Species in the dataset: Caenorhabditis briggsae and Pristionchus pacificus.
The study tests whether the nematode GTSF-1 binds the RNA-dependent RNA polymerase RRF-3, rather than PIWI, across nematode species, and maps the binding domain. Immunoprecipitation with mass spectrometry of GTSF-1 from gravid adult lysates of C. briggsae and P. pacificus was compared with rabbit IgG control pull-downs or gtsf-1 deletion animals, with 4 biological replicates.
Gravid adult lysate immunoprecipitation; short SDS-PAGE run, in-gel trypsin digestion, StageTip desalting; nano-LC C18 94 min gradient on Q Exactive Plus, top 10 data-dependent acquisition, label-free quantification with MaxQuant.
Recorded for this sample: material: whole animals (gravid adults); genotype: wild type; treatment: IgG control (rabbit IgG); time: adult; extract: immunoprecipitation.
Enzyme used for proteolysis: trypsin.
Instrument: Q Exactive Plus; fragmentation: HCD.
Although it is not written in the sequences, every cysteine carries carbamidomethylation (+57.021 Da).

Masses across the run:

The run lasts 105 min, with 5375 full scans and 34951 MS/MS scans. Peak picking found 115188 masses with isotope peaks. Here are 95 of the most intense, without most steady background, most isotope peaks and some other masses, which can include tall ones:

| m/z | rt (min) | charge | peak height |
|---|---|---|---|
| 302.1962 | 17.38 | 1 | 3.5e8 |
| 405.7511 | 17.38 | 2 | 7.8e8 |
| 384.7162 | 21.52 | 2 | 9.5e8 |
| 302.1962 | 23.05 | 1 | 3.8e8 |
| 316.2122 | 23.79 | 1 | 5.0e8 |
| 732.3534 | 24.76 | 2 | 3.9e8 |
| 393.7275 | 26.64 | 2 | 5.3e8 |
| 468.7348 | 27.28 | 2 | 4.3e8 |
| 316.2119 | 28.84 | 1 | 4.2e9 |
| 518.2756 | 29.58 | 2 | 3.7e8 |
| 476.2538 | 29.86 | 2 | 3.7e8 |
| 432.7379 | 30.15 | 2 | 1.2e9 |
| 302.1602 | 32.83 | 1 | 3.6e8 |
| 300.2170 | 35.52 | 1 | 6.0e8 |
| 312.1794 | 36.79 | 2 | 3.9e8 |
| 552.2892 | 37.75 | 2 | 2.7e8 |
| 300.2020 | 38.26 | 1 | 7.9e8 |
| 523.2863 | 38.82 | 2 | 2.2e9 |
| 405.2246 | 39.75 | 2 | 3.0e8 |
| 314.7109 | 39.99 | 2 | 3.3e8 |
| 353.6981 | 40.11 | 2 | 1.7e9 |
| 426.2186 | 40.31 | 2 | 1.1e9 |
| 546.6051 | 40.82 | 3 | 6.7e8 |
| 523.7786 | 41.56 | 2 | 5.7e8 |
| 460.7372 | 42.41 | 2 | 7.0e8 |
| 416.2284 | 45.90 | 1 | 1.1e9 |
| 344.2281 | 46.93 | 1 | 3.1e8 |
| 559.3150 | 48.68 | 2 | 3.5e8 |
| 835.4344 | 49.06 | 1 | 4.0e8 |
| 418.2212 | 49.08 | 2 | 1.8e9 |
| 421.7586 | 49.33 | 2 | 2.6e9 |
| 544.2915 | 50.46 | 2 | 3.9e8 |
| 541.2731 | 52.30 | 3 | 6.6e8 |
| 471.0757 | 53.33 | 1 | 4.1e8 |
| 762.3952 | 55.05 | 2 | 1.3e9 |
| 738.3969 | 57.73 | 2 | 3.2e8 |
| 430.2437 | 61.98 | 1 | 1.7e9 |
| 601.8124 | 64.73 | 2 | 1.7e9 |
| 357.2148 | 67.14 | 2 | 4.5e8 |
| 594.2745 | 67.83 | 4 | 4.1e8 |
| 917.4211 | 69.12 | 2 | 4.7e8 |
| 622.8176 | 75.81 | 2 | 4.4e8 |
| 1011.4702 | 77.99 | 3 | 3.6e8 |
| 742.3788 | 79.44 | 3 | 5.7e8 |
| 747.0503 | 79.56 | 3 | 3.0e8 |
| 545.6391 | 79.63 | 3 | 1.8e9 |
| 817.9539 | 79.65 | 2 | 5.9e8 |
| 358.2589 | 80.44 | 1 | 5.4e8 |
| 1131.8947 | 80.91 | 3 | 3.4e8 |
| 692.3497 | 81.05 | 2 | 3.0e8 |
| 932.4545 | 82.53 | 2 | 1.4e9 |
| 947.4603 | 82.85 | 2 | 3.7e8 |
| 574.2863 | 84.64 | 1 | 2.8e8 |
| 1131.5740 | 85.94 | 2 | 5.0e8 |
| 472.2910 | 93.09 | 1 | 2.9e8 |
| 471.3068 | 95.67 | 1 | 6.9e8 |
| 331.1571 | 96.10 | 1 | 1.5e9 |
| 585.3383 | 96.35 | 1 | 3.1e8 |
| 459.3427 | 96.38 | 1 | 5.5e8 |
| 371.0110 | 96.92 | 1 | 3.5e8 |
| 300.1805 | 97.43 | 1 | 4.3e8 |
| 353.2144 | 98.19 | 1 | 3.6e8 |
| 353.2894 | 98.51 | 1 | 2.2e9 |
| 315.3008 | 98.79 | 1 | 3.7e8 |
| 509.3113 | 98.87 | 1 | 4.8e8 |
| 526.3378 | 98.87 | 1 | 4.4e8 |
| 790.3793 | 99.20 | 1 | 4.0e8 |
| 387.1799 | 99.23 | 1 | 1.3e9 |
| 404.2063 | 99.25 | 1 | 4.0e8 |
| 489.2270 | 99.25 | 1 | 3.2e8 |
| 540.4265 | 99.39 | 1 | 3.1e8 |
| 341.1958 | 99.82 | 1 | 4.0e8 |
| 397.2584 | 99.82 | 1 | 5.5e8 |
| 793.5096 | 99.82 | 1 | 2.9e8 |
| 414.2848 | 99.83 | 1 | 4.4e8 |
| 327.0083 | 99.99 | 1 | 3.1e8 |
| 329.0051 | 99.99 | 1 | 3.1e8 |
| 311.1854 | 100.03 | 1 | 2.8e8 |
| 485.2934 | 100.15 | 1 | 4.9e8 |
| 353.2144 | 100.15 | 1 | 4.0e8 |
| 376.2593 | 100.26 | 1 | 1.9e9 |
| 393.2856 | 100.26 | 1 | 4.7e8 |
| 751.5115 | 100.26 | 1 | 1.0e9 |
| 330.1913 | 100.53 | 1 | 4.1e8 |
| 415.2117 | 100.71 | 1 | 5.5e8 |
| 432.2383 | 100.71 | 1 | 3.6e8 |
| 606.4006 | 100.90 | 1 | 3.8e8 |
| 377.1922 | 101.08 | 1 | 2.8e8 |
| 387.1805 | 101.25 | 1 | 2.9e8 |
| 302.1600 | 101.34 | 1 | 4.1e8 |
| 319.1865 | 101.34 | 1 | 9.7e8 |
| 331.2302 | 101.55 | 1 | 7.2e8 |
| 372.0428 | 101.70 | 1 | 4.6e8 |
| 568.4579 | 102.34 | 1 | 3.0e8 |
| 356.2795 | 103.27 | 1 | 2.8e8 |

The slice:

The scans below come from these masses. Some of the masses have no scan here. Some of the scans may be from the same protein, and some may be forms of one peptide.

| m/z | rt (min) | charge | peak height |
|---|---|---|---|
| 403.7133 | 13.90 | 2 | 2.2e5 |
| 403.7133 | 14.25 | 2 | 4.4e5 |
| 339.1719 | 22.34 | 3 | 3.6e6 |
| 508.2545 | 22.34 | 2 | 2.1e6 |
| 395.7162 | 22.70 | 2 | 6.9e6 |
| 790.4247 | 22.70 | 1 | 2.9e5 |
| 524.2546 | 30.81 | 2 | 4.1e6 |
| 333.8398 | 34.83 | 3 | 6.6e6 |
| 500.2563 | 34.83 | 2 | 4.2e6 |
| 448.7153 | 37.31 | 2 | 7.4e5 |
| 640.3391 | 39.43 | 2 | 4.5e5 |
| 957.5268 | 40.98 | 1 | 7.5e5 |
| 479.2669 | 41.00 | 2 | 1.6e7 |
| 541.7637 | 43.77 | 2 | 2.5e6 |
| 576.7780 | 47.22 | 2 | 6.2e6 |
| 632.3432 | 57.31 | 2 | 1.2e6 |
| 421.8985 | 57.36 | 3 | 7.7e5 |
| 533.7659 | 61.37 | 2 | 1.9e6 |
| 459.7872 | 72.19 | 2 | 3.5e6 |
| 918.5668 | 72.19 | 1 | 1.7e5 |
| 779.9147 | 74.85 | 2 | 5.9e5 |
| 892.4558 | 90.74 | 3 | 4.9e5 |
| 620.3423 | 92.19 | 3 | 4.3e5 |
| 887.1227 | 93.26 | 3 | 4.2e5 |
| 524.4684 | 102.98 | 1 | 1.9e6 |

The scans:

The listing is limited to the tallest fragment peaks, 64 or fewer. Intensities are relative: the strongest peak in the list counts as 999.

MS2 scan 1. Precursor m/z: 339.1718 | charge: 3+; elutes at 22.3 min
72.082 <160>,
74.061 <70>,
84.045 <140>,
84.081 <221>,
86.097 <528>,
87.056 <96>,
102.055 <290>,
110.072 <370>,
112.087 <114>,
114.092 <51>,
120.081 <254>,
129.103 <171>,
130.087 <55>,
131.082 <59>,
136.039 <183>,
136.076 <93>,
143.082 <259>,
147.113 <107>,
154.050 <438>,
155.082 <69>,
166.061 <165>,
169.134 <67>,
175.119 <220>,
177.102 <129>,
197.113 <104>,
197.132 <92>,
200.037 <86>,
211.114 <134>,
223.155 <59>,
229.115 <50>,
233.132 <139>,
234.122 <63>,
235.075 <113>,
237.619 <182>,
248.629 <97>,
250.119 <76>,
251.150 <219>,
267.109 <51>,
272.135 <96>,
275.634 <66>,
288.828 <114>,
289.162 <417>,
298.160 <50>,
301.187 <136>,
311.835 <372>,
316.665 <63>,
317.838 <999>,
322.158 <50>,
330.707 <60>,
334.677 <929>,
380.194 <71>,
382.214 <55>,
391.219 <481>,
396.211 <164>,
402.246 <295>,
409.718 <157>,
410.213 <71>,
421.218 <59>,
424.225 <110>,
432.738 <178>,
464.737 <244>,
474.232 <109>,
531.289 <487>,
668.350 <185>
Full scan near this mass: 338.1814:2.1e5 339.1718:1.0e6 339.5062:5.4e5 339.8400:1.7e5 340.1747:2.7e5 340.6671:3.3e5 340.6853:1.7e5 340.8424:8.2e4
Ions assigned: 84.045 Imm-E-H2O, 86.097 Imm-L/I, 87.056 Imm-N, 102.055 Imm-E, 110.072 Imm-H, 112.087 Imm-R-NH3, 175.119 y1, 235.075 b2, 272.135 y2-NH3, 289.162 y2, 317.838 p-CH4SO+++, 334.677 y5++, 380.194 internal-IHE, 382.214 y6-H2O++, 391.219 y6++, 402.246 y3, 421.218 b4-CH4SO, 432.738 y7-CH4SO++, 464.737 y7++, 531.289 y4, 668.350 y5
Leading candidate: SM(+15.99)IHELNR
Conf.: confident, 99%

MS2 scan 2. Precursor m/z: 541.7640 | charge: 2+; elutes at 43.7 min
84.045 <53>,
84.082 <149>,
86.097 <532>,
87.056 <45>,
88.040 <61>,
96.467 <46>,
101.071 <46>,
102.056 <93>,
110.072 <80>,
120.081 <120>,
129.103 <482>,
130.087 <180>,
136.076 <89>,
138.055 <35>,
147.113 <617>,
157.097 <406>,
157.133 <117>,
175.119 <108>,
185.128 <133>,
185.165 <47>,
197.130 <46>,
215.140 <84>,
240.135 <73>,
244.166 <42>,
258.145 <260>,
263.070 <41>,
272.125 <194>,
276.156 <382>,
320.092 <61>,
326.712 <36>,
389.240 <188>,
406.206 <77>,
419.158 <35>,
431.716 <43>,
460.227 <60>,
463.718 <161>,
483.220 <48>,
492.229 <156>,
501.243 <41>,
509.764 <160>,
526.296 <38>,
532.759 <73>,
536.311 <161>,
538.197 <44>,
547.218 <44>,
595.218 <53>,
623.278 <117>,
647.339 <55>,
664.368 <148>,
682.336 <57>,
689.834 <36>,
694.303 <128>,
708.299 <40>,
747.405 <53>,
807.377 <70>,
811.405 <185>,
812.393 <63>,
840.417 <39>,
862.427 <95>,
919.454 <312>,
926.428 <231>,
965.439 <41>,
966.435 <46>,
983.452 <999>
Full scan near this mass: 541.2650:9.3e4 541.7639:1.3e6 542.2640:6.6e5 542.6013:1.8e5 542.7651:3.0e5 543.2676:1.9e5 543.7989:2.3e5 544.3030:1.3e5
Ions assigned: 84.045 Imm-E-H2O, 84.082 Imm-K-NH3, 86.097 Imm-L/I, 88.040 Imm-D, 101.071 Imm-Q, 102.056 Imm-E, 120.081 Imm-F, 129.103 a2, 130.087 y1-NH3, 147.113 y1, 157.097 b2, 258.145 y2-H2O, 263.070 internal-DM(+15.99), 272.125 b3, 276.156 y2, 320.092 internal-GDM(+15.99), 389.240 y3, 406.206 y6++, 419.158 b4, 431.716 y7-CH4SO++, 460.227 y8-CH4SO++, 463.718 y7++, 483.220 y8-H2O++, 492.229 y8++, 509.764 p-CH4SO++, 532.759 p-H2O++, 536.311 y4, 538.197 internal-DM(+15.99)QF, 547.218 b5, 647.339 y5-NH3, 664.368 y5, 747.405 y6-CH4SO, 807.377 b7, 811.405 y6, 862.427 y7-CH4SO, 919.454 y8-CH4SO, 926.428 y7, 965.439 y8-H2O, 966.435 y8-NH3, 983.452 y8
Leading candidate: VGDM(+15.99)QFIEK
Conf.: confident, 99%

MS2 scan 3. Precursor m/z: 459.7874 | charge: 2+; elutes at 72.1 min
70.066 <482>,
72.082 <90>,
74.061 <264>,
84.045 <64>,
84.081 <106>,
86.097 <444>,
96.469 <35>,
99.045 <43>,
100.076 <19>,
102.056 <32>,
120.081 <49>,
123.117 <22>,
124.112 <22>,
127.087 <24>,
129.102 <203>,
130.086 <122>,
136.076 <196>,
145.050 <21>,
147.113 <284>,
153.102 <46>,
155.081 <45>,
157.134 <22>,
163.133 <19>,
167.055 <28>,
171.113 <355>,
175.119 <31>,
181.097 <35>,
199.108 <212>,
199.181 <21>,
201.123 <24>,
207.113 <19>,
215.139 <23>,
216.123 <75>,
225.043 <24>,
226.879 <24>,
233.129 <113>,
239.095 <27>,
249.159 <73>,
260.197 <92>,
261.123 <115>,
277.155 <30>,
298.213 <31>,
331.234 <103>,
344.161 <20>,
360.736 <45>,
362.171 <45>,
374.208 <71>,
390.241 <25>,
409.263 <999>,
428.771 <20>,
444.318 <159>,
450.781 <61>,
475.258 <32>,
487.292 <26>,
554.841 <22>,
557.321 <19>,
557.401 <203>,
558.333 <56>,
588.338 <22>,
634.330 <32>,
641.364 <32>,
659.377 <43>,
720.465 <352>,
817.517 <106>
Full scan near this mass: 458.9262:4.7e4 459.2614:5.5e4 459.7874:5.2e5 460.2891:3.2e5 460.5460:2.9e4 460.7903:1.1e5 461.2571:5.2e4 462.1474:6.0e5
Ions assigned: 70.066 Imm-P, 74.061 a1, 84.081 Imm-K-NH3, 86.097 Imm-L/I, 129.102 y1-H2O, 130.086 y1-NH3, 136.076 Imm-Y, 147.113 y1, 171.113 a2, 181.097 b2-H2O, 199.108 b2, 233.129 internal-PY-CO, 249.159 internal-YI-CO, 260.197 y2, 261.123 internal-PY, 277.155 internal-YI, 298.213 internal-IIA, 331.234 y3, 344.161 b3-H2O, 360.736 y6++, 362.171 b3, 374.208 internal-PYI, 390.241 internal-YII, 409.263 y7++, 444.318 y4, 450.781 p-H2O++, 475.258 b4, 487.292 internal-PYII, 557.401 y5, 558.333 internal-PYIIA, 588.338 b5, 641.364 b6-H2O, 659.377 b6, 720.465 y6, 817.517 y7
Leading candidate: TPYIIAIK
Conf.: confident, 99%

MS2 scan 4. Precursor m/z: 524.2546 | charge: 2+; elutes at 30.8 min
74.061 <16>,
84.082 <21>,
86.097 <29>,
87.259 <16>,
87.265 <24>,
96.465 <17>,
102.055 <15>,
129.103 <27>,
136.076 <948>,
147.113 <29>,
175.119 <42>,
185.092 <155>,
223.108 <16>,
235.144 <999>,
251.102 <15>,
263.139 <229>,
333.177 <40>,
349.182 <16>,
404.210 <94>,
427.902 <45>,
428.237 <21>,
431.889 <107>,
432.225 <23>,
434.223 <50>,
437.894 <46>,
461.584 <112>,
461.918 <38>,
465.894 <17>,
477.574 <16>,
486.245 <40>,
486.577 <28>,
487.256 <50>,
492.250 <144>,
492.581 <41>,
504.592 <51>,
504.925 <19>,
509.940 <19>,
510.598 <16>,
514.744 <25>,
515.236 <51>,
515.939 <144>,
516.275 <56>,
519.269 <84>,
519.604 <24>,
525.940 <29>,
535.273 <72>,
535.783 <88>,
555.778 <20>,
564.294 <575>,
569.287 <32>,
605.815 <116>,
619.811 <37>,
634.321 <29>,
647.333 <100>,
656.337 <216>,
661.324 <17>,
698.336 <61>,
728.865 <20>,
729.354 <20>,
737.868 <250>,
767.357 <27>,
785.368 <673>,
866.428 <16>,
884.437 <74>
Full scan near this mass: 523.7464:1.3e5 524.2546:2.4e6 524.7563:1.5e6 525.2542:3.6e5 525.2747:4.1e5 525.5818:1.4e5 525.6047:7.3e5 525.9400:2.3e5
Ions assigned: 74.061 Imm-T, 84.082 Imm-K-NH3, 102.055 Imm-E, 129.103 y1-H2O, 136.076 Imm-Y, 147.113 y1, 223.108 internal-SY-CO, 235.144 a2, 251.102 internal-SY, 263.139 b2, 333.177 y3, 434.223 y4, 535.273 y5, 698.336 y6, 767.357 y7-H2O, 785.368 y7, 866.428 y8-H2O, 884.437 y8
Leading candidate: YVSYTTGEK
Conf.: confident, 99%

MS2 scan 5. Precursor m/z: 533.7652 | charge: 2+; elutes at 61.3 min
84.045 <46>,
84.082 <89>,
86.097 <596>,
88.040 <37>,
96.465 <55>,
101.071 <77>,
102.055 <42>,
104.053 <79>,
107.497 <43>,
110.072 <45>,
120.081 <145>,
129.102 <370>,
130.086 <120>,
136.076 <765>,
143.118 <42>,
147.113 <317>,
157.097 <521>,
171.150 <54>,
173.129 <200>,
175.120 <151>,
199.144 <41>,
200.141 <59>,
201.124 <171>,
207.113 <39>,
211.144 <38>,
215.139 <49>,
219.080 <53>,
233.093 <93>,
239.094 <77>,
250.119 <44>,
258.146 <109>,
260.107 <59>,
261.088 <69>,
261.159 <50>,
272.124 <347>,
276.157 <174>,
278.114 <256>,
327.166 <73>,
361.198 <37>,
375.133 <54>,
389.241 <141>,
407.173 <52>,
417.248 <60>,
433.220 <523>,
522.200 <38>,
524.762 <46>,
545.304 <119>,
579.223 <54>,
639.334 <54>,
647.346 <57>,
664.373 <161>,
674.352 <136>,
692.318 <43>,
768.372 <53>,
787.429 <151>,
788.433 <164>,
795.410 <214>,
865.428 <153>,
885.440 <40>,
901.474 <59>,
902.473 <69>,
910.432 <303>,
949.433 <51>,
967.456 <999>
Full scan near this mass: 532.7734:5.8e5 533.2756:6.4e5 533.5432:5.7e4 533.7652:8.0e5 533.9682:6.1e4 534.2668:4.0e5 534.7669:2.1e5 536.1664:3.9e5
Against scan 2, this peptide measures about 16.00 Da lighter. Shared peaks include scan 2's b2, b3, y1, y2, y3 and y5. Moved by the same mass: that scan's y6 to 795.410, y7 to 910.432, y8 to 967.456.
Ions assigned: 84.045 Imm-E-H2O, 84.082 Imm-K-NH3, 86.097 Imm-L/I, 88.040 Imm-D, 101.071 Imm-Q, 102.055 Imm-E, 104.053 Imm-M, 120.081 Imm-F, 129.102 a2, 130.086 y1-NH3, 147.113 y1, 157.097 b2, 258.146 y2-H2O, 260.107 internal-MQ, 261.159 internal-FI, 272.124 b3, 276.157 y2, 375.133 internal-DMQ, 389.241 y3, 407.173 internal-MQF, 522.200 internal-DMQF, 524.762 p-H2O++, 647.346 y5-NH3, 664.373 y5, 795.410 y6, 910.432 y7, 949.433 y8-H2O, 967.456 y8
Leading candidate: VGDMQFIEK
Conf.: confident, 99%

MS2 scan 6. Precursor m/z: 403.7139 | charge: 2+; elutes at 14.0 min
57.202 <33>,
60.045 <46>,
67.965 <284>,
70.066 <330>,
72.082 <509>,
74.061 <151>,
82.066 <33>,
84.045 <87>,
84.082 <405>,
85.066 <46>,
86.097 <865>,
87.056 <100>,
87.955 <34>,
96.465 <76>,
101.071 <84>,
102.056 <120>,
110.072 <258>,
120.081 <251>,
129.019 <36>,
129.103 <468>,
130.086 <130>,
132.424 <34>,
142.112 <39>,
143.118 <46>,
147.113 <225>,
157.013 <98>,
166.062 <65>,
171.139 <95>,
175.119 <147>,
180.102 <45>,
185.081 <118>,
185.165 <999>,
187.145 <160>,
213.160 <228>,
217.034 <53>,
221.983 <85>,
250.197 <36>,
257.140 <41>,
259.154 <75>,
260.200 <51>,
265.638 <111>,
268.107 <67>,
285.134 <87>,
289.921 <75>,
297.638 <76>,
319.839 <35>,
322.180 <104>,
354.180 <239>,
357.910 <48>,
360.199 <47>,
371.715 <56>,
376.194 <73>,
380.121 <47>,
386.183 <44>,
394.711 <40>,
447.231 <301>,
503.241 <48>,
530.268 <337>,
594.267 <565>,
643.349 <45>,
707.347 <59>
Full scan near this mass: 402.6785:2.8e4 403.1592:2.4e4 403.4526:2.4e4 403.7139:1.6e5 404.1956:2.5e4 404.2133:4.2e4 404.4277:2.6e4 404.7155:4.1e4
Ions assigned: 60.045 Imm-S, 72.082 Imm-V, 86.097 Imm-L/I, 87.056 Imm-N, 175.119 y1, 185.165 a2, 213.160 b2, 265.638 y5-CH4SO++, 297.638 y5++, 322.180 y6-CH4SO++, 354.180 y6++, 360.199 b3, 371.715 p-CH4SO++, 376.194 y3, 394.711 p-H2O++, 447.231 y4, 530.268 y5-CH4SO, 594.267 y5, 643.349 y6-CH4SO, 707.347 y6
Leading candidate: VIM(+15.99)ASNR
Conf.: probable, 95%

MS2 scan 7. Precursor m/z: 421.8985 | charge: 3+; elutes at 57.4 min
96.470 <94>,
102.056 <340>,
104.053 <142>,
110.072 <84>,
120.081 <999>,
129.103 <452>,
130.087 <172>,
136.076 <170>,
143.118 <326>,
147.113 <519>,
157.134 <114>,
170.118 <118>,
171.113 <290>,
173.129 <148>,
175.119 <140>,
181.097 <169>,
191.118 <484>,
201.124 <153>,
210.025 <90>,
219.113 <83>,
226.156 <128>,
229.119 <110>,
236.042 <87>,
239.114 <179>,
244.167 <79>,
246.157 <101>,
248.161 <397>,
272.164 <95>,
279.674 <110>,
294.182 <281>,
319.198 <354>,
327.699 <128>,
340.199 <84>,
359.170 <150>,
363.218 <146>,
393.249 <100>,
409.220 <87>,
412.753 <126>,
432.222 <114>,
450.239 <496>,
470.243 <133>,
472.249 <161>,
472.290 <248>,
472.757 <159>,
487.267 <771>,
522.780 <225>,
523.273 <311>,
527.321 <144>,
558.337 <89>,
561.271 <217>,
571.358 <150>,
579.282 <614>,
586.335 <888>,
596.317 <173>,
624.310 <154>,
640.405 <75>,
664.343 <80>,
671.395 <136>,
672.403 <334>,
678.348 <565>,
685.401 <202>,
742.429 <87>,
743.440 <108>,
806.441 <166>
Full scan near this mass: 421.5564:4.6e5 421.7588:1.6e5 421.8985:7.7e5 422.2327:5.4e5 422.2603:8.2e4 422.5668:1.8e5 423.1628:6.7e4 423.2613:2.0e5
Ions assigned: 102.056 Imm-E, 104.053 Imm-M, 120.081 Imm-F, 129.103 y1-H2O, 130.087 y1-NH3, 147.113 y1, 201.124 internal-VE-CO, 226.156 b2, 229.119 internal-VE, 248.161 y2, 319.198 y3, 340.199 b3, 359.170 internal-PNF, 450.239 y4, 470.243 b4-NH3, 487.267 b4, 558.337 a5, 561.271 y5-H2O, 579.282 y5, 586.335 b5, 678.348 y6, 685.401 b6
Leading candidate: KPNFVVEMATK
Conf.: confident, 99%

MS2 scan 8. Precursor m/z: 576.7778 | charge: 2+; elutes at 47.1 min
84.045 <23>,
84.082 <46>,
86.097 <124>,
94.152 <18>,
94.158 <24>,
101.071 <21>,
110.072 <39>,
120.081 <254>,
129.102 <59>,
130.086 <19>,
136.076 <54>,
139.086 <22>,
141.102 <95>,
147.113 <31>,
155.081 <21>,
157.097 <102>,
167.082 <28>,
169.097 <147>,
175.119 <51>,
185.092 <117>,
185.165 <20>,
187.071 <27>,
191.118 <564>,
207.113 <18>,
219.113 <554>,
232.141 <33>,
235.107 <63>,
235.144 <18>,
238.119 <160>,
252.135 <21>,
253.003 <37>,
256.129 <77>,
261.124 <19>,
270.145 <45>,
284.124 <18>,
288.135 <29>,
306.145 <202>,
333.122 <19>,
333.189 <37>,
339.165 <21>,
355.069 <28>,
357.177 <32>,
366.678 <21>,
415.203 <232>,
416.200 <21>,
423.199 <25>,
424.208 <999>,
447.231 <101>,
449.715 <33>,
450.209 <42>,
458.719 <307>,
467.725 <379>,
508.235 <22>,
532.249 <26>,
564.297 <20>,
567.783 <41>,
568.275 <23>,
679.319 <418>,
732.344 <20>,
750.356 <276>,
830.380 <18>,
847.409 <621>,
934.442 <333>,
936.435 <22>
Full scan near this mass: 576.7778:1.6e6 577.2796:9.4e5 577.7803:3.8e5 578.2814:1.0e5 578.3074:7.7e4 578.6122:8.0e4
Ions assigned: 120.081 Imm-F, 141.102 internal-PA-CO, 157.097 internal-SP-CO, 167.082 internal-SP-H2O, 169.097 internal-PA, 175.119 y1, 185.092 internal-SP, 191.118 a2, 207.113 internal-FS-CO, 219.113 b2, 232.141 y2, 235.107 internal-FS, 238.119 internal-SPA-H2O, 252.135 internal-PAT-H2O, 256.129 internal-SPA, 270.145 internal-PAT, 288.135 b3-H2O, 306.145 b3, 333.189 y3, 357.177 internal-SPAT, 366.678 y7-H2O++, 415.203 y8-H2O++, 424.208 y8++, 447.231 y4, 458.719 y9-H2O++, 467.725 y9++, 532.249 y10-H2O++, 679.319 y6, 732.344 y7-H2O, 750.356 y7, 830.380 y8-NH3, 847.409 y8, 934.442 y9
Leading candidate: AFSPATMNTGR
Conf.: confident, 99%

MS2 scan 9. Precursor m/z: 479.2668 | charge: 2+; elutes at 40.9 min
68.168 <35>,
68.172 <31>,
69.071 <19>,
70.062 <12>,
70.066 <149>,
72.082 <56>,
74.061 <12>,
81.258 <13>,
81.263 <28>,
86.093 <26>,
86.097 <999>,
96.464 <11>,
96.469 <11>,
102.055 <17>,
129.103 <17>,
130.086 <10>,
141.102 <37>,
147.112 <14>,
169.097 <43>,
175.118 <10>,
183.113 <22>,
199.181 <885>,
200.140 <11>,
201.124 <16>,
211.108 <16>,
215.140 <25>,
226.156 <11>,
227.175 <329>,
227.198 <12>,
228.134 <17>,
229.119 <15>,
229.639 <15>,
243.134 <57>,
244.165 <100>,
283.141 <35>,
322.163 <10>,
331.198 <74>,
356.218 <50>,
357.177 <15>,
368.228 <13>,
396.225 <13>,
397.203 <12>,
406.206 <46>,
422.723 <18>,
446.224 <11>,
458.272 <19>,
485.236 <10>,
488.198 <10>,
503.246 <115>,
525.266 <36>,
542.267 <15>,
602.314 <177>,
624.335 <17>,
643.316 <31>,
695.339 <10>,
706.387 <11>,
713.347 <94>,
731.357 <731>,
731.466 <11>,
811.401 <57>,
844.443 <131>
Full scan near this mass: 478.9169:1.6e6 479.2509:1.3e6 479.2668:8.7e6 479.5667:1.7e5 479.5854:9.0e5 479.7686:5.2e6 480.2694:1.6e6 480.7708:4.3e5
Ions assigned: 70.066 Imm-P, 72.082 Imm-V, 86.097 Imm-L/I, 102.055 Imm-E, 129.103 y1-H2O, 130.086 y1-NH3, 147.112 y1, 199.181 a2, 201.124 internal-EV-CO, 211.108 internal-EV-H2O, 215.140 internal-IE-CO, 226.156 y2-H2O, 227.175 b2, 229.119 internal-EV, 243.134 internal-IE, 244.165 y2, 331.198 y3, 356.218 b3, 357.177 y7-H2O++, 422.723 y8++, 446.224 y4, 485.236 y5-H2O, 503.246 y5, 602.314 y6, 713.347 y7-H2O, 731.357 y7, 844.443 y8
Leading candidate: IIEVGDSPK
Conf.: confident, 99%

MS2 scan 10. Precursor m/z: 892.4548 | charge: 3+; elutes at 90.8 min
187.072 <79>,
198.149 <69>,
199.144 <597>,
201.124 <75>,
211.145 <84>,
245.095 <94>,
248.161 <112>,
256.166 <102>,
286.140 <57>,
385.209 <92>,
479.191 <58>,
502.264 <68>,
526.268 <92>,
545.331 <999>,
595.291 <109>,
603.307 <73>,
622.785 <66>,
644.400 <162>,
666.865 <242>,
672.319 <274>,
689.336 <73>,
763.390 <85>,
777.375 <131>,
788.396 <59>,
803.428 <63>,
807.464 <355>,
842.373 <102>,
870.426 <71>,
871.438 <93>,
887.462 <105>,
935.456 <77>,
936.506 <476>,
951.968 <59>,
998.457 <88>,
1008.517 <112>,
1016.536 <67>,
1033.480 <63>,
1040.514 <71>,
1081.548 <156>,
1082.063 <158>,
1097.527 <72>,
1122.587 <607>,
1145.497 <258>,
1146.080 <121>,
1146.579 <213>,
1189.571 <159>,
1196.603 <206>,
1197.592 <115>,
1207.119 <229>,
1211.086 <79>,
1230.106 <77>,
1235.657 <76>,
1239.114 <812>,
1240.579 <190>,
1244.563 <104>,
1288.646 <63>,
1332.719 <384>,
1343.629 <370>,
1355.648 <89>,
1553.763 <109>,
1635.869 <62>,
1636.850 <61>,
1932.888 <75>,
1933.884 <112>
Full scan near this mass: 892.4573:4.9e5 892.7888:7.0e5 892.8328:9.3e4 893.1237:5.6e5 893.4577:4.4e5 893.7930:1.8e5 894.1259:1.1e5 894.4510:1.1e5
Ions assigned: 187.072 internal-GE, 199.144 b2, 201.124 internal-SI, 211.145 internal-PL, 245.095 internal-M(+15.99)P, 248.161 y2, 256.166 b3, 286.140 internal-VGE, 385.209 b4, 479.191 internal-WEY, 526.268 internal-PLWE, 545.331 y5, 644.400 y6, 666.865 y11++, 672.319 b12++, 788.396 internal-PLWEYV, 807.464 y7, 870.426 b15++, 936.506 y8, 1040.514 b9, 1081.548 y18++, 1097.527 b10, 1122.587 y9, 1146.080 y19++, 1146.579 y19++ isotope, 1196.603 b11, 1230.106 y21-H2O++, 1235.657 y10, 1239.114 y21++, 1288.646 y22++, 1332.719 y11, 1343.629 b12, 1553.763 b14
Leading candidate: VVGEEFIEHGVM(+15.99)PLWEYVPSITK
Conf.: confident, 99%

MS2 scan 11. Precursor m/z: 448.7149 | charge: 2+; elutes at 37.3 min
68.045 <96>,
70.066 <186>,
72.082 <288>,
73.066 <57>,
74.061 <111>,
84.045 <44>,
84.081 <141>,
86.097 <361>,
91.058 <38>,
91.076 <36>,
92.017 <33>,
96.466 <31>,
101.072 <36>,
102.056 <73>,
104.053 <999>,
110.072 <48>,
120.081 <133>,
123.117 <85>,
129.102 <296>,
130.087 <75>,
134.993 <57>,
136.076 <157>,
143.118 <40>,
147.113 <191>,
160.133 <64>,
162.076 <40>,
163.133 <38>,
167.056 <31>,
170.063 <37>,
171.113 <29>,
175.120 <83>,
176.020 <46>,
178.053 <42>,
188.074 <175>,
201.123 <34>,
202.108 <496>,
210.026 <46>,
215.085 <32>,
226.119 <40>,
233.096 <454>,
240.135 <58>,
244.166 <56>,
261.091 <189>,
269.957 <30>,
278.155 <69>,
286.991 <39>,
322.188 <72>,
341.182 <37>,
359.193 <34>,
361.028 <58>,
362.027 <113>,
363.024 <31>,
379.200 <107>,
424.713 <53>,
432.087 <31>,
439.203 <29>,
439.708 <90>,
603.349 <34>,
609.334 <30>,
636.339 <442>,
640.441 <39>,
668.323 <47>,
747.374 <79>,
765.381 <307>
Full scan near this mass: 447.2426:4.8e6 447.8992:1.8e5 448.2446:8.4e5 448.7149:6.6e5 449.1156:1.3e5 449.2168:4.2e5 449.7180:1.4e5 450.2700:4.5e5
Ions assigned: 74.061 Imm-T, 84.045 Imm-E-H2O, 84.081 Imm-K-NH3, 86.097 Imm-L/I, 102.056 Imm-E, 104.053 Imm-M, 129.102 y1-H2O, 130.087 y1-NH3, 147.113 y1, 201.123 internal-SI, 233.096 a2, 261.091 b2, 278.155 y2, 359.193 internal-GSIT, 379.200 y3, 439.708 p-H2O++, 636.339 y6, 747.374 y7-H2O, 765.381 y7
Leading candidate: MEGSITMK
Conf.: confident, 99%

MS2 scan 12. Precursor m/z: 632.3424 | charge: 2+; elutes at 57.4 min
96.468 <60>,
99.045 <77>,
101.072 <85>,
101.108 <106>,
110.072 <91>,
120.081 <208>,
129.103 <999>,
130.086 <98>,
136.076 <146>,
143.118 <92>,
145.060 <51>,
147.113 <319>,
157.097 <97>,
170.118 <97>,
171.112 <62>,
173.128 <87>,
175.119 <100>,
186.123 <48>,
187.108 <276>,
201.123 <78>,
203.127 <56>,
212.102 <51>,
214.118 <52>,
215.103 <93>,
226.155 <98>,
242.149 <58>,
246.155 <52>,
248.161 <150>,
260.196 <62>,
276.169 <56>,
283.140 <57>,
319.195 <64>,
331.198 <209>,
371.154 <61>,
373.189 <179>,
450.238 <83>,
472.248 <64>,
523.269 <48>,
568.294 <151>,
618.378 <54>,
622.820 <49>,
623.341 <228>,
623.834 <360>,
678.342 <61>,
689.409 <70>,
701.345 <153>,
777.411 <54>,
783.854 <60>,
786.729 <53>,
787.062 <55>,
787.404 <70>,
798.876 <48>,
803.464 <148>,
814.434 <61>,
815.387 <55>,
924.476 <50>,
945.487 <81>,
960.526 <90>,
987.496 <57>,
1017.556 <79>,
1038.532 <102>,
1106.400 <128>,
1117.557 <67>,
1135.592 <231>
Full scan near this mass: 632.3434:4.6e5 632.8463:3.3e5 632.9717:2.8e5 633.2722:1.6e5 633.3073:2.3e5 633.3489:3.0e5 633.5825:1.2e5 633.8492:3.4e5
The same neutral mass as scan 7, at another charge and at about the same time. The peaks in common include that scan's b2, y1, y2, y3, y4 and y6.
Ions assigned: 101.108 a1, 120.081 Imm-F, 129.103 y1-H2O, 130.086 y1-NH3, 147.113 y1, 226.155 b2, 248.161 y2, 319.195 y3, 450.238 y4, 568.294 y10++, 623.341 p-H2O++, 623.834 p-NH3++, 678.342 y6, 777.411 y7, 814.434 b7, 924.476 y8, 945.487 b8, 1038.532 y9, 1117.557 b10, 1135.592 y10
Leading candidate: KPNFVVEMATK
Conf.: confident, 99%

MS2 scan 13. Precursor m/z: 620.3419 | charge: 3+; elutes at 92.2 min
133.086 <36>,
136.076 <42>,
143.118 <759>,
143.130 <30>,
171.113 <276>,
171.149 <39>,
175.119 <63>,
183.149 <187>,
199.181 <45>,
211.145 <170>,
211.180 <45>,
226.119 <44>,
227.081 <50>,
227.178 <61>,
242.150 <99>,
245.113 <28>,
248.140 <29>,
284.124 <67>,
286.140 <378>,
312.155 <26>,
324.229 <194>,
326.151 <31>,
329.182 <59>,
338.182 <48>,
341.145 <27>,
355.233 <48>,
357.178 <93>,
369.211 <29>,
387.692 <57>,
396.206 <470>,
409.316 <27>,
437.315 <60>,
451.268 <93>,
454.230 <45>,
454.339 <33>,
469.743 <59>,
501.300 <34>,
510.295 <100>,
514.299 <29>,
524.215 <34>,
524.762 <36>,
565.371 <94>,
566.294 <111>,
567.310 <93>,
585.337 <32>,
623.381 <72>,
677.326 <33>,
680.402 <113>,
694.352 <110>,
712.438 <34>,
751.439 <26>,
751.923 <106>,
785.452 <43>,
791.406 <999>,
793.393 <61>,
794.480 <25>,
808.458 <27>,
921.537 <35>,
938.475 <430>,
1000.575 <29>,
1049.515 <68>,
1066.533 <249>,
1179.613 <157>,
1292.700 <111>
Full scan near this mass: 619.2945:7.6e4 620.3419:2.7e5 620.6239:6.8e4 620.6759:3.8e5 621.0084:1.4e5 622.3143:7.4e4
Ions assigned: 136.076 Imm-Y, 143.118 a2, 171.113 b2, 175.119 y1, 183.149 internal-PI-CO, 199.181 internal-IL-CO, 211.145 internal-PI, 226.119 internal-PQ, 227.178 internal-IL, 242.150 internal-LQ, 284.124 internal-DAP, 286.140 b3, 324.229 internal-PIL, 329.182 a4, 338.182 y2, 341.145 internal-PQD, 355.233 internal-LLQ, 357.178 b4, 387.692 y6-NH3++, 396.206 y6++, 437.315 internal-PILL, 451.268 y3, 454.230 b5, 469.743 y7++, 524.762 y8-H2O++, 565.371 internal-PILLQ, 566.294 y4, 567.310 b6, 677.326 y5-NH3, 680.402 b7, 694.352 y5, 712.438 internal-PILLQF, 751.923 y12++, 791.406 y6, 921.537 b9, 938.475 y7, 1049.515 y8-NH3, 1066.533 y8, 1179.613 y9, 1292.700 y10
Leading candidate: GIDAPILLQFPQDIYR
Conf.: confident, 99%

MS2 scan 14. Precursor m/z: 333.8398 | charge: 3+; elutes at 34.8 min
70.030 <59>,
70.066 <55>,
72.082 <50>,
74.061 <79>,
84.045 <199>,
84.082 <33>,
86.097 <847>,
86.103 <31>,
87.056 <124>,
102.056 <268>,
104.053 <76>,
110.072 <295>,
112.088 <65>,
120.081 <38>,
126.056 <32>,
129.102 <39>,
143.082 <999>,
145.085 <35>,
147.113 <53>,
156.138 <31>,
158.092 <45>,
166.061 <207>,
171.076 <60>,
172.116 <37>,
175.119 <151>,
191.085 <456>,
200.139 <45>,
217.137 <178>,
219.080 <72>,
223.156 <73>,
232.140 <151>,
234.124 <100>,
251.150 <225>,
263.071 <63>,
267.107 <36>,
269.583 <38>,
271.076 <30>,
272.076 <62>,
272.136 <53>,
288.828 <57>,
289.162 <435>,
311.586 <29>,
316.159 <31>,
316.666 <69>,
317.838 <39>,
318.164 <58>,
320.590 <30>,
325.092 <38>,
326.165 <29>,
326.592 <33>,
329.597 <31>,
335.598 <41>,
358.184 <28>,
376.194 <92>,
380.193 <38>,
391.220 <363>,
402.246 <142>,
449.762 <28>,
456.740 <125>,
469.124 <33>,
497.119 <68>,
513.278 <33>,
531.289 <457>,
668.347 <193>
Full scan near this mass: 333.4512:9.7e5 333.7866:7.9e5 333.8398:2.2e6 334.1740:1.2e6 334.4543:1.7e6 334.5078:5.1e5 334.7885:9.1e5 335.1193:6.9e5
Relative to scan 1, the neutral mass is about 16.00 Da lighter. Recurring here: that scan's y1, y2, y3, y4, y5 and y6++. Shifted by that mass, divided by the ion's charge: that scan's b2 to 219.080, y7++ to 456.740.
Ions assigned: 84.045 Imm-E-H2O, 86.097 Imm-L/I, 87.056 Imm-N, 102.056 Imm-E, 104.053 Imm-M, 110.072 Imm-H, 112.088 Imm-R-NH3, 145.085 y2++, 158.092 y1-NH3, 175.119 y1, 191.085 a2, 219.080 b2, 223.156 internal-IH-CO, 251.150 internal-IH, 267.107 internal-HE, 272.136 y2-NH3, 289.162 y2, 326.165 y5-NH3++, 380.193 internal-IHE, 391.220 y6++, 402.246 y3, 456.740 y7++, 513.278 y4-H2O, 531.289 y4, 668.347 y5
Leading candidate: SMIHELNR
Conf.: confident, 99%

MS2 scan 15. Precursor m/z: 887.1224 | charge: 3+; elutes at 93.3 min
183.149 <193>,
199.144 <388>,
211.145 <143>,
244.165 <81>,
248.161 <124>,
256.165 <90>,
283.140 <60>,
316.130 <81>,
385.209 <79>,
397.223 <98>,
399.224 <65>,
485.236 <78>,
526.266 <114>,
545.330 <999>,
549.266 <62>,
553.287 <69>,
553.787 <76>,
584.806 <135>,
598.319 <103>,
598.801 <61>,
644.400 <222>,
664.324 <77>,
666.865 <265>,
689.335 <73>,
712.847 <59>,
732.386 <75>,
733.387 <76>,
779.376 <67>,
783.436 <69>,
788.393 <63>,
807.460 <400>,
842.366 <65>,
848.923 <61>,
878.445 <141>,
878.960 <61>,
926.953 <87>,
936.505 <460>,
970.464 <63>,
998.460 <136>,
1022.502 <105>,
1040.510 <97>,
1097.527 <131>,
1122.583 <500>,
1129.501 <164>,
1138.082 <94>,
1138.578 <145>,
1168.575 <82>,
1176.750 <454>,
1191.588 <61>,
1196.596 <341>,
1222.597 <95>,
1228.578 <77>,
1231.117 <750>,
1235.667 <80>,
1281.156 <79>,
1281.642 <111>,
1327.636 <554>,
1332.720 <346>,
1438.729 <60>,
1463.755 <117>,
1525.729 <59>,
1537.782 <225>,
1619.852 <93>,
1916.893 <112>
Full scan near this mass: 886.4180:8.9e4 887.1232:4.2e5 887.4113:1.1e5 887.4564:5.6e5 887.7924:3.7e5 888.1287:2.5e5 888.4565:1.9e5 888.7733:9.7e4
Against scan 10, this peptide measures about 16.00 Da lighter. The peaks in common include that scan's y5, y6, y7, y8, y9, y10, y11 and y11++. Moved by the same mass, divided by the ion's charge: scan 10's b12 to 1327.636, b12++ to 664.324, b14 to 1537.782, y19++ to 1138.082, y21++ to 1231.117.
Ions assigned: 183.149 internal-PL-CO, 199.144 b2, 211.145 internal-PL, 248.161 y2, 256.165 b3, 316.130 internal-WE, 385.209 b4, 397.223 internal-PLW, 399.224 internal-PSIT, 526.266 internal-PLWE, 545.330 y5, 549.266 b10++, 553.287 y9-NH3++, 553.787 y9-NH3++ isotope, 598.801 b11++, 644.400 y6, 664.324 b12++, 666.865 y11++, 689.335 internal-PLWEY, 712.847 b13++, 732.386 y12++, 807.460 y7, 878.960 y15++, 926.953 b16++, 936.505 y8, 1022.502 b9-H2O, 1040.510 b9, 1097.527 b10, 1122.583 y9, 1138.082 y19++, 1138.578 y19++ isotope, 1196.596 b11, 1222.597 y21-NH3++, 1231.117 y21++, 1235.667 y10, 1327.636 b12, 1332.720 y11, 1463.755 y12, 1537.782 b14, 1619.852 y14
Leading candidate: VVGEEFIEHGVMPLWEYVPSITK
Conf.: confident, 99%

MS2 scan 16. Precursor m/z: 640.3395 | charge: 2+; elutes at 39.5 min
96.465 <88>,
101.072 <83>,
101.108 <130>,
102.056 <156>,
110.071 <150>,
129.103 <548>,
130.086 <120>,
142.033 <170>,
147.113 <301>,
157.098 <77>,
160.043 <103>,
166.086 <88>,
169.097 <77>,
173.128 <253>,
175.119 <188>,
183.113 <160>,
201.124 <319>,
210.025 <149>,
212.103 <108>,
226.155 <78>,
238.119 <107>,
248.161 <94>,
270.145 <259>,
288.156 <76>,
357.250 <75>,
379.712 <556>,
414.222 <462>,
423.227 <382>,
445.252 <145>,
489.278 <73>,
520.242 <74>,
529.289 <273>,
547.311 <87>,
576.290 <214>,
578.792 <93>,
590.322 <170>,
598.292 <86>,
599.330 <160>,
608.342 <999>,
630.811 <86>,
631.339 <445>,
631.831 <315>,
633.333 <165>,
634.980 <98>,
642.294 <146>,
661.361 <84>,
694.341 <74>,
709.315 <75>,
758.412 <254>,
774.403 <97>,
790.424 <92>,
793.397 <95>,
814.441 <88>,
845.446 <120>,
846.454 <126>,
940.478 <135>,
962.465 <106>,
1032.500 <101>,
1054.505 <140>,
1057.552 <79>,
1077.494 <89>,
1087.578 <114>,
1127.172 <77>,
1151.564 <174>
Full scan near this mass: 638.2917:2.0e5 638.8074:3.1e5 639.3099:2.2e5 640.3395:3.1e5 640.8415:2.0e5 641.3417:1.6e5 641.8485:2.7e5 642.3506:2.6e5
Relative to scan 7, this peptide measures about 15.99 Da heavier. Recurring here: scan 7's b2, y1 and y2. Moved by the same mass: that scan's y6 to 694.341.
Ions assigned: 101.108 a1, 102.056 Imm-E, 129.103 y1-H2O, 130.086 y1-NH3, 147.113 y1, 226.155 b2, 248.161 y2, 576.290 y10++, 631.339 p-H2O++, 631.831 p-NH3++, 694.341 y6, 793.397 y7, 814.441 b7, 940.478 y8, 1032.500 b9, 1054.505 y9, 1087.578 y10-CH4SO, 1151.564 y10
Leading candidate: KPNFVVEM(+15.99)ATK
Conf.: confident, 99%

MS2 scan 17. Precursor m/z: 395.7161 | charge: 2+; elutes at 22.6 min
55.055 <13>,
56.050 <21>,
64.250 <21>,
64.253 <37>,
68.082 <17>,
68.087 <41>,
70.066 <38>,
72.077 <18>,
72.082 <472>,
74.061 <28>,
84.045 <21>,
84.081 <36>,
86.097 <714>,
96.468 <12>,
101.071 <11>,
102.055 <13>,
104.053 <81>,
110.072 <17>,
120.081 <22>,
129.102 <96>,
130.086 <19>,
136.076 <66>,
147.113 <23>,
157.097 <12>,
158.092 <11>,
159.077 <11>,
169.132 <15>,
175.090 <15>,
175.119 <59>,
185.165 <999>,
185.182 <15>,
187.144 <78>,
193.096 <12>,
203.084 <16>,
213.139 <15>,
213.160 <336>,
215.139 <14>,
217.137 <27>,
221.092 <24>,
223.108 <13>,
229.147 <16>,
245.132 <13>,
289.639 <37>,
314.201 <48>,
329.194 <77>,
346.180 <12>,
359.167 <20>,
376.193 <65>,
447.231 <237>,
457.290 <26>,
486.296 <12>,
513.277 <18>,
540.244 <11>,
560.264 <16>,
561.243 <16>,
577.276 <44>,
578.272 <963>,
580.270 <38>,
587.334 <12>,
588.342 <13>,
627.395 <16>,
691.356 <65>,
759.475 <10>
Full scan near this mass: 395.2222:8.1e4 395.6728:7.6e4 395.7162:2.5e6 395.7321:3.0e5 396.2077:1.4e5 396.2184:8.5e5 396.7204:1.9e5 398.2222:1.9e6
Against scan 6, the neutral mass is about 16.00 Da lighter. Shared peaks include scan 6's b2, y1, y3 and y4. Moved by the same mass, divided by the ion's charge: scan 6's y5 to 578.272, y5++ to 289.639, y6 to 691.356, y6++ to 346.180.
Ions assigned: 72.082 Imm-V, 86.097 Imm-L/I, 104.053 Imm-M, 158.092 y1-NH3, 159.077 internal-AS, 175.090 internal-MA-CO, 175.119 y1, 185.165 a2, 203.084 internal-MA, 213.160 b2, 217.137 internal-IM-CO, 245.132 internal-IM, 289.639 y5++, 346.180 y6++, 359.167 y3-NH3, 376.193 y3, 447.231 y4, 560.264 y5-H2O, 561.243 y5-NH3, 578.272 y5, 691.356 y6
Leading candidate: VIMASNR
Conf.: confident, 98%

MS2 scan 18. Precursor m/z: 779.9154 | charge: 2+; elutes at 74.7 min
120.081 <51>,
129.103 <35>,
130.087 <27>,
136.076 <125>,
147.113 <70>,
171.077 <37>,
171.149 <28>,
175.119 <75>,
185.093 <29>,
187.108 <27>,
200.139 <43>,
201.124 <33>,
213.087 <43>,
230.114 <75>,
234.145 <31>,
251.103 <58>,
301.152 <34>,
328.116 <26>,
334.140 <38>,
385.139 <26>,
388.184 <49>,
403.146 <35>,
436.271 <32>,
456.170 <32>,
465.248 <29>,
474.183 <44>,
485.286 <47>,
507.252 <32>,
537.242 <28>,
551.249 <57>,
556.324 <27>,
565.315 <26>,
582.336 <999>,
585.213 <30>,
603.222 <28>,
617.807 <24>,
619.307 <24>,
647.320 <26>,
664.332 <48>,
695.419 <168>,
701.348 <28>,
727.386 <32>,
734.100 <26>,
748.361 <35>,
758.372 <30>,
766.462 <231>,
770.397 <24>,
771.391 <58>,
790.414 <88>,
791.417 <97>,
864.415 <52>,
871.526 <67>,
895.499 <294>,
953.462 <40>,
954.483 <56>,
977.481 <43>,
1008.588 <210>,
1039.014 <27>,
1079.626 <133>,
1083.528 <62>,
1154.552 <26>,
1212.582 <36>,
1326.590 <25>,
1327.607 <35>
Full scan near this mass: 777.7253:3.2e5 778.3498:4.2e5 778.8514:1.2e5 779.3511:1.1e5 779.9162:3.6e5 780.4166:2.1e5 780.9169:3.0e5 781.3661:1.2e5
Ions assigned: 136.076 Imm-Y, 175.119 y1, 230.114 internal-TQ, 251.103 b2, 301.152 internal-TQA, 334.140 b3-H2O, 388.184 internal-STQA, 485.286 y4, 551.249 b5, 565.315 y5-NH3, 582.336 y5, 664.332 b6, 695.419 y6, 766.462 y7, 864.415 b8, 895.499 y8, 1008.588 y9, 1079.626 y10
Leading candidate: YSTQALEALPPNVR
Conf.: confident, 99%

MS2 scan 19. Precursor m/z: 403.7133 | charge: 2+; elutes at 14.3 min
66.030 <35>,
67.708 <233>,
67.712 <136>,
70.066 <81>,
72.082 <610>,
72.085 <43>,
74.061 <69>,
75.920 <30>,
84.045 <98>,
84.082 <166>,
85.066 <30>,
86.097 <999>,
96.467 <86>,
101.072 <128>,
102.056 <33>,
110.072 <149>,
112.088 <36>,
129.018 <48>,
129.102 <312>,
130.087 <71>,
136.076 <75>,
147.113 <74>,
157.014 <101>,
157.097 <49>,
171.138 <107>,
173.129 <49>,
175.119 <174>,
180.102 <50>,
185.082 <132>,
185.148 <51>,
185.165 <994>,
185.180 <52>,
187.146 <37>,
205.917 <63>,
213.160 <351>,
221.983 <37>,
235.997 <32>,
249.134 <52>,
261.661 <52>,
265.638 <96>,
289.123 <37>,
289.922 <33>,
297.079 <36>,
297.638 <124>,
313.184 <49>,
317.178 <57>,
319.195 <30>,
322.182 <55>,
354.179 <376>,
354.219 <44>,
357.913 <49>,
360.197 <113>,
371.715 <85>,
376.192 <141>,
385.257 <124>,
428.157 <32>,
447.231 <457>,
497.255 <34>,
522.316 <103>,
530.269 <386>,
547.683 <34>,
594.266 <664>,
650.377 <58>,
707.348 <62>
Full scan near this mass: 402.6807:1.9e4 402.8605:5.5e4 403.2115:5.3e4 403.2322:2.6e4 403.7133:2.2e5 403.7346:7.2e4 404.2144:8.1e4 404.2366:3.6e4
The same precursor as scan 6 and at about the same time. Shared peaks include that scan's b3, y1, y3, y4, y5, y5++, y6 and y6++.
Ions assigned: 72.082 Imm-V, 86.097 Imm-L/I, 112.088 Imm-R-NH3, 175.119 y1, 185.165 a2, 213.160 b2, 265.638 y5-CH4SO++, 289.123 y5-NH3++, 297.638 y5++, 322.182 y6-CH4SO++, 354.179 y6++, 360.197 b3, 371.715 p-CH4SO++, 376.192 y3, 447.231 y4, 530.269 y5-CH4SO, 594.266 y5, 707.348 y6
Leading candidate: VIM(+15.99)ASNR
Conf.: probable, 90%

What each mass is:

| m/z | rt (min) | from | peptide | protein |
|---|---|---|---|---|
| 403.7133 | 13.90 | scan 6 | VIM(+15.99)ASNR | Sec-61 (A0A2A6CBP3) |
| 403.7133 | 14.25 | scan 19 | VIM(+15.99)ASNR | Sec-61 (A0A2A6CBP3) |
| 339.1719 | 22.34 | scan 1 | SM(+15.99)IHELNR | Sec-61 (A0A2A6CBP3) |
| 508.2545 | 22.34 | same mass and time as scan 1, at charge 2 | SM(+15.99)IHELNR | Sec-61 (A0A2A6CBP3) |
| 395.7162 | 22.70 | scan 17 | VIMASNR | Sec-61 (A0A2A6CBP3) |
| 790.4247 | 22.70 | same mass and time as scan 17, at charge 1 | VIMASNR | Sec-61 (A0A2A6CBP3) |
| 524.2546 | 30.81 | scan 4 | YVSYTTGEK | Imp-2 (A0A2A6BWN5) |
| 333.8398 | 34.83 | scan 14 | SMIHELNR | Sec-61 (A0A2A6CBP3) |
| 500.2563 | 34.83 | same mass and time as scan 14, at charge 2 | SMIHELNR | Sec-61 (A0A2A6CBP3) |
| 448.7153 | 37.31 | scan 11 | MEGSITMK | Imp-2 (A0A2A6BWN5) |
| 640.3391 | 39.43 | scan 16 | KPNFVVEM(+15.99)ATK | Imp-2 (A0A2A6BWN5) |
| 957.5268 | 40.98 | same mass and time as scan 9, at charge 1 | IIEVGDSPK | Sec-61 (A0A2A6CBP3) |
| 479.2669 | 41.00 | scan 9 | IIEVGDSPK | Sec-61 (A0A2A6CBP3) |
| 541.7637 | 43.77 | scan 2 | VGDM(+15.99)QFIEK | Imp-2 (A0A2A6BWN5) |
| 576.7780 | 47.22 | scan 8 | AFSPATMNTGR | Sec-61 (A0A2A6CBP3) |
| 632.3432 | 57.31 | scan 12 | KPNFVVEMATK | Imp-2 (A0A2A6BWN5) |
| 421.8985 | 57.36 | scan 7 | KPNFVVEMATK | Imp-2 (A0A2A6BWN5) |
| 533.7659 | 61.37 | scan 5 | VGDMQFIEK | Imp-2 (A0A2A6BWN5) |
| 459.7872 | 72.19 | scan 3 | TPYIIAIK | Imp-2 (A0A2A6BWN5) |
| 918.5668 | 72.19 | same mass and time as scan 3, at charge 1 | TPYIIAIK | Imp-2 (A0A2A6BWN5) |
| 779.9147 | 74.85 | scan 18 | YSTQALEALPPNVR | Imp-2 (A0A2A6BWN5) |
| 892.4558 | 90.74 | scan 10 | VVGEEFIEHGVM(+15.99)PLWEYVPSITK | Imp-2 (A0A2A6BWN5) |
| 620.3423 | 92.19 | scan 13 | GIDAPILLQFPQDIYR | Imp-2 (A0A2A6BWN5) |
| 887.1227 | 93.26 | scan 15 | VVGEEFIEHGVMPLWEYVPSITK | Imp-2 (A0A2A6BWN5) |
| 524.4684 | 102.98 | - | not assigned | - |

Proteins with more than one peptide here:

- Scans 1, 6, 8, 9, 14, 17 and 19: 4 peptides of Sec-61 (WBGene00277094, A0A2A6CBP3, Pristionchus pacificus). These scans cover residues 67-73, 99-107, 195-205 and 406-413 of its 474 residues.
- Scans 2, 3, 4, 5, 7, 10, 11, 12, 13, 15, 16 and 18: 8 peptides of Imp-2 (WBGene00106323, A0A2A6BWN5, Pristionchus pacificus). These scans cover residues 63-70, 119-175, 217-224, 328-343 and 377-385 of its 490 residues.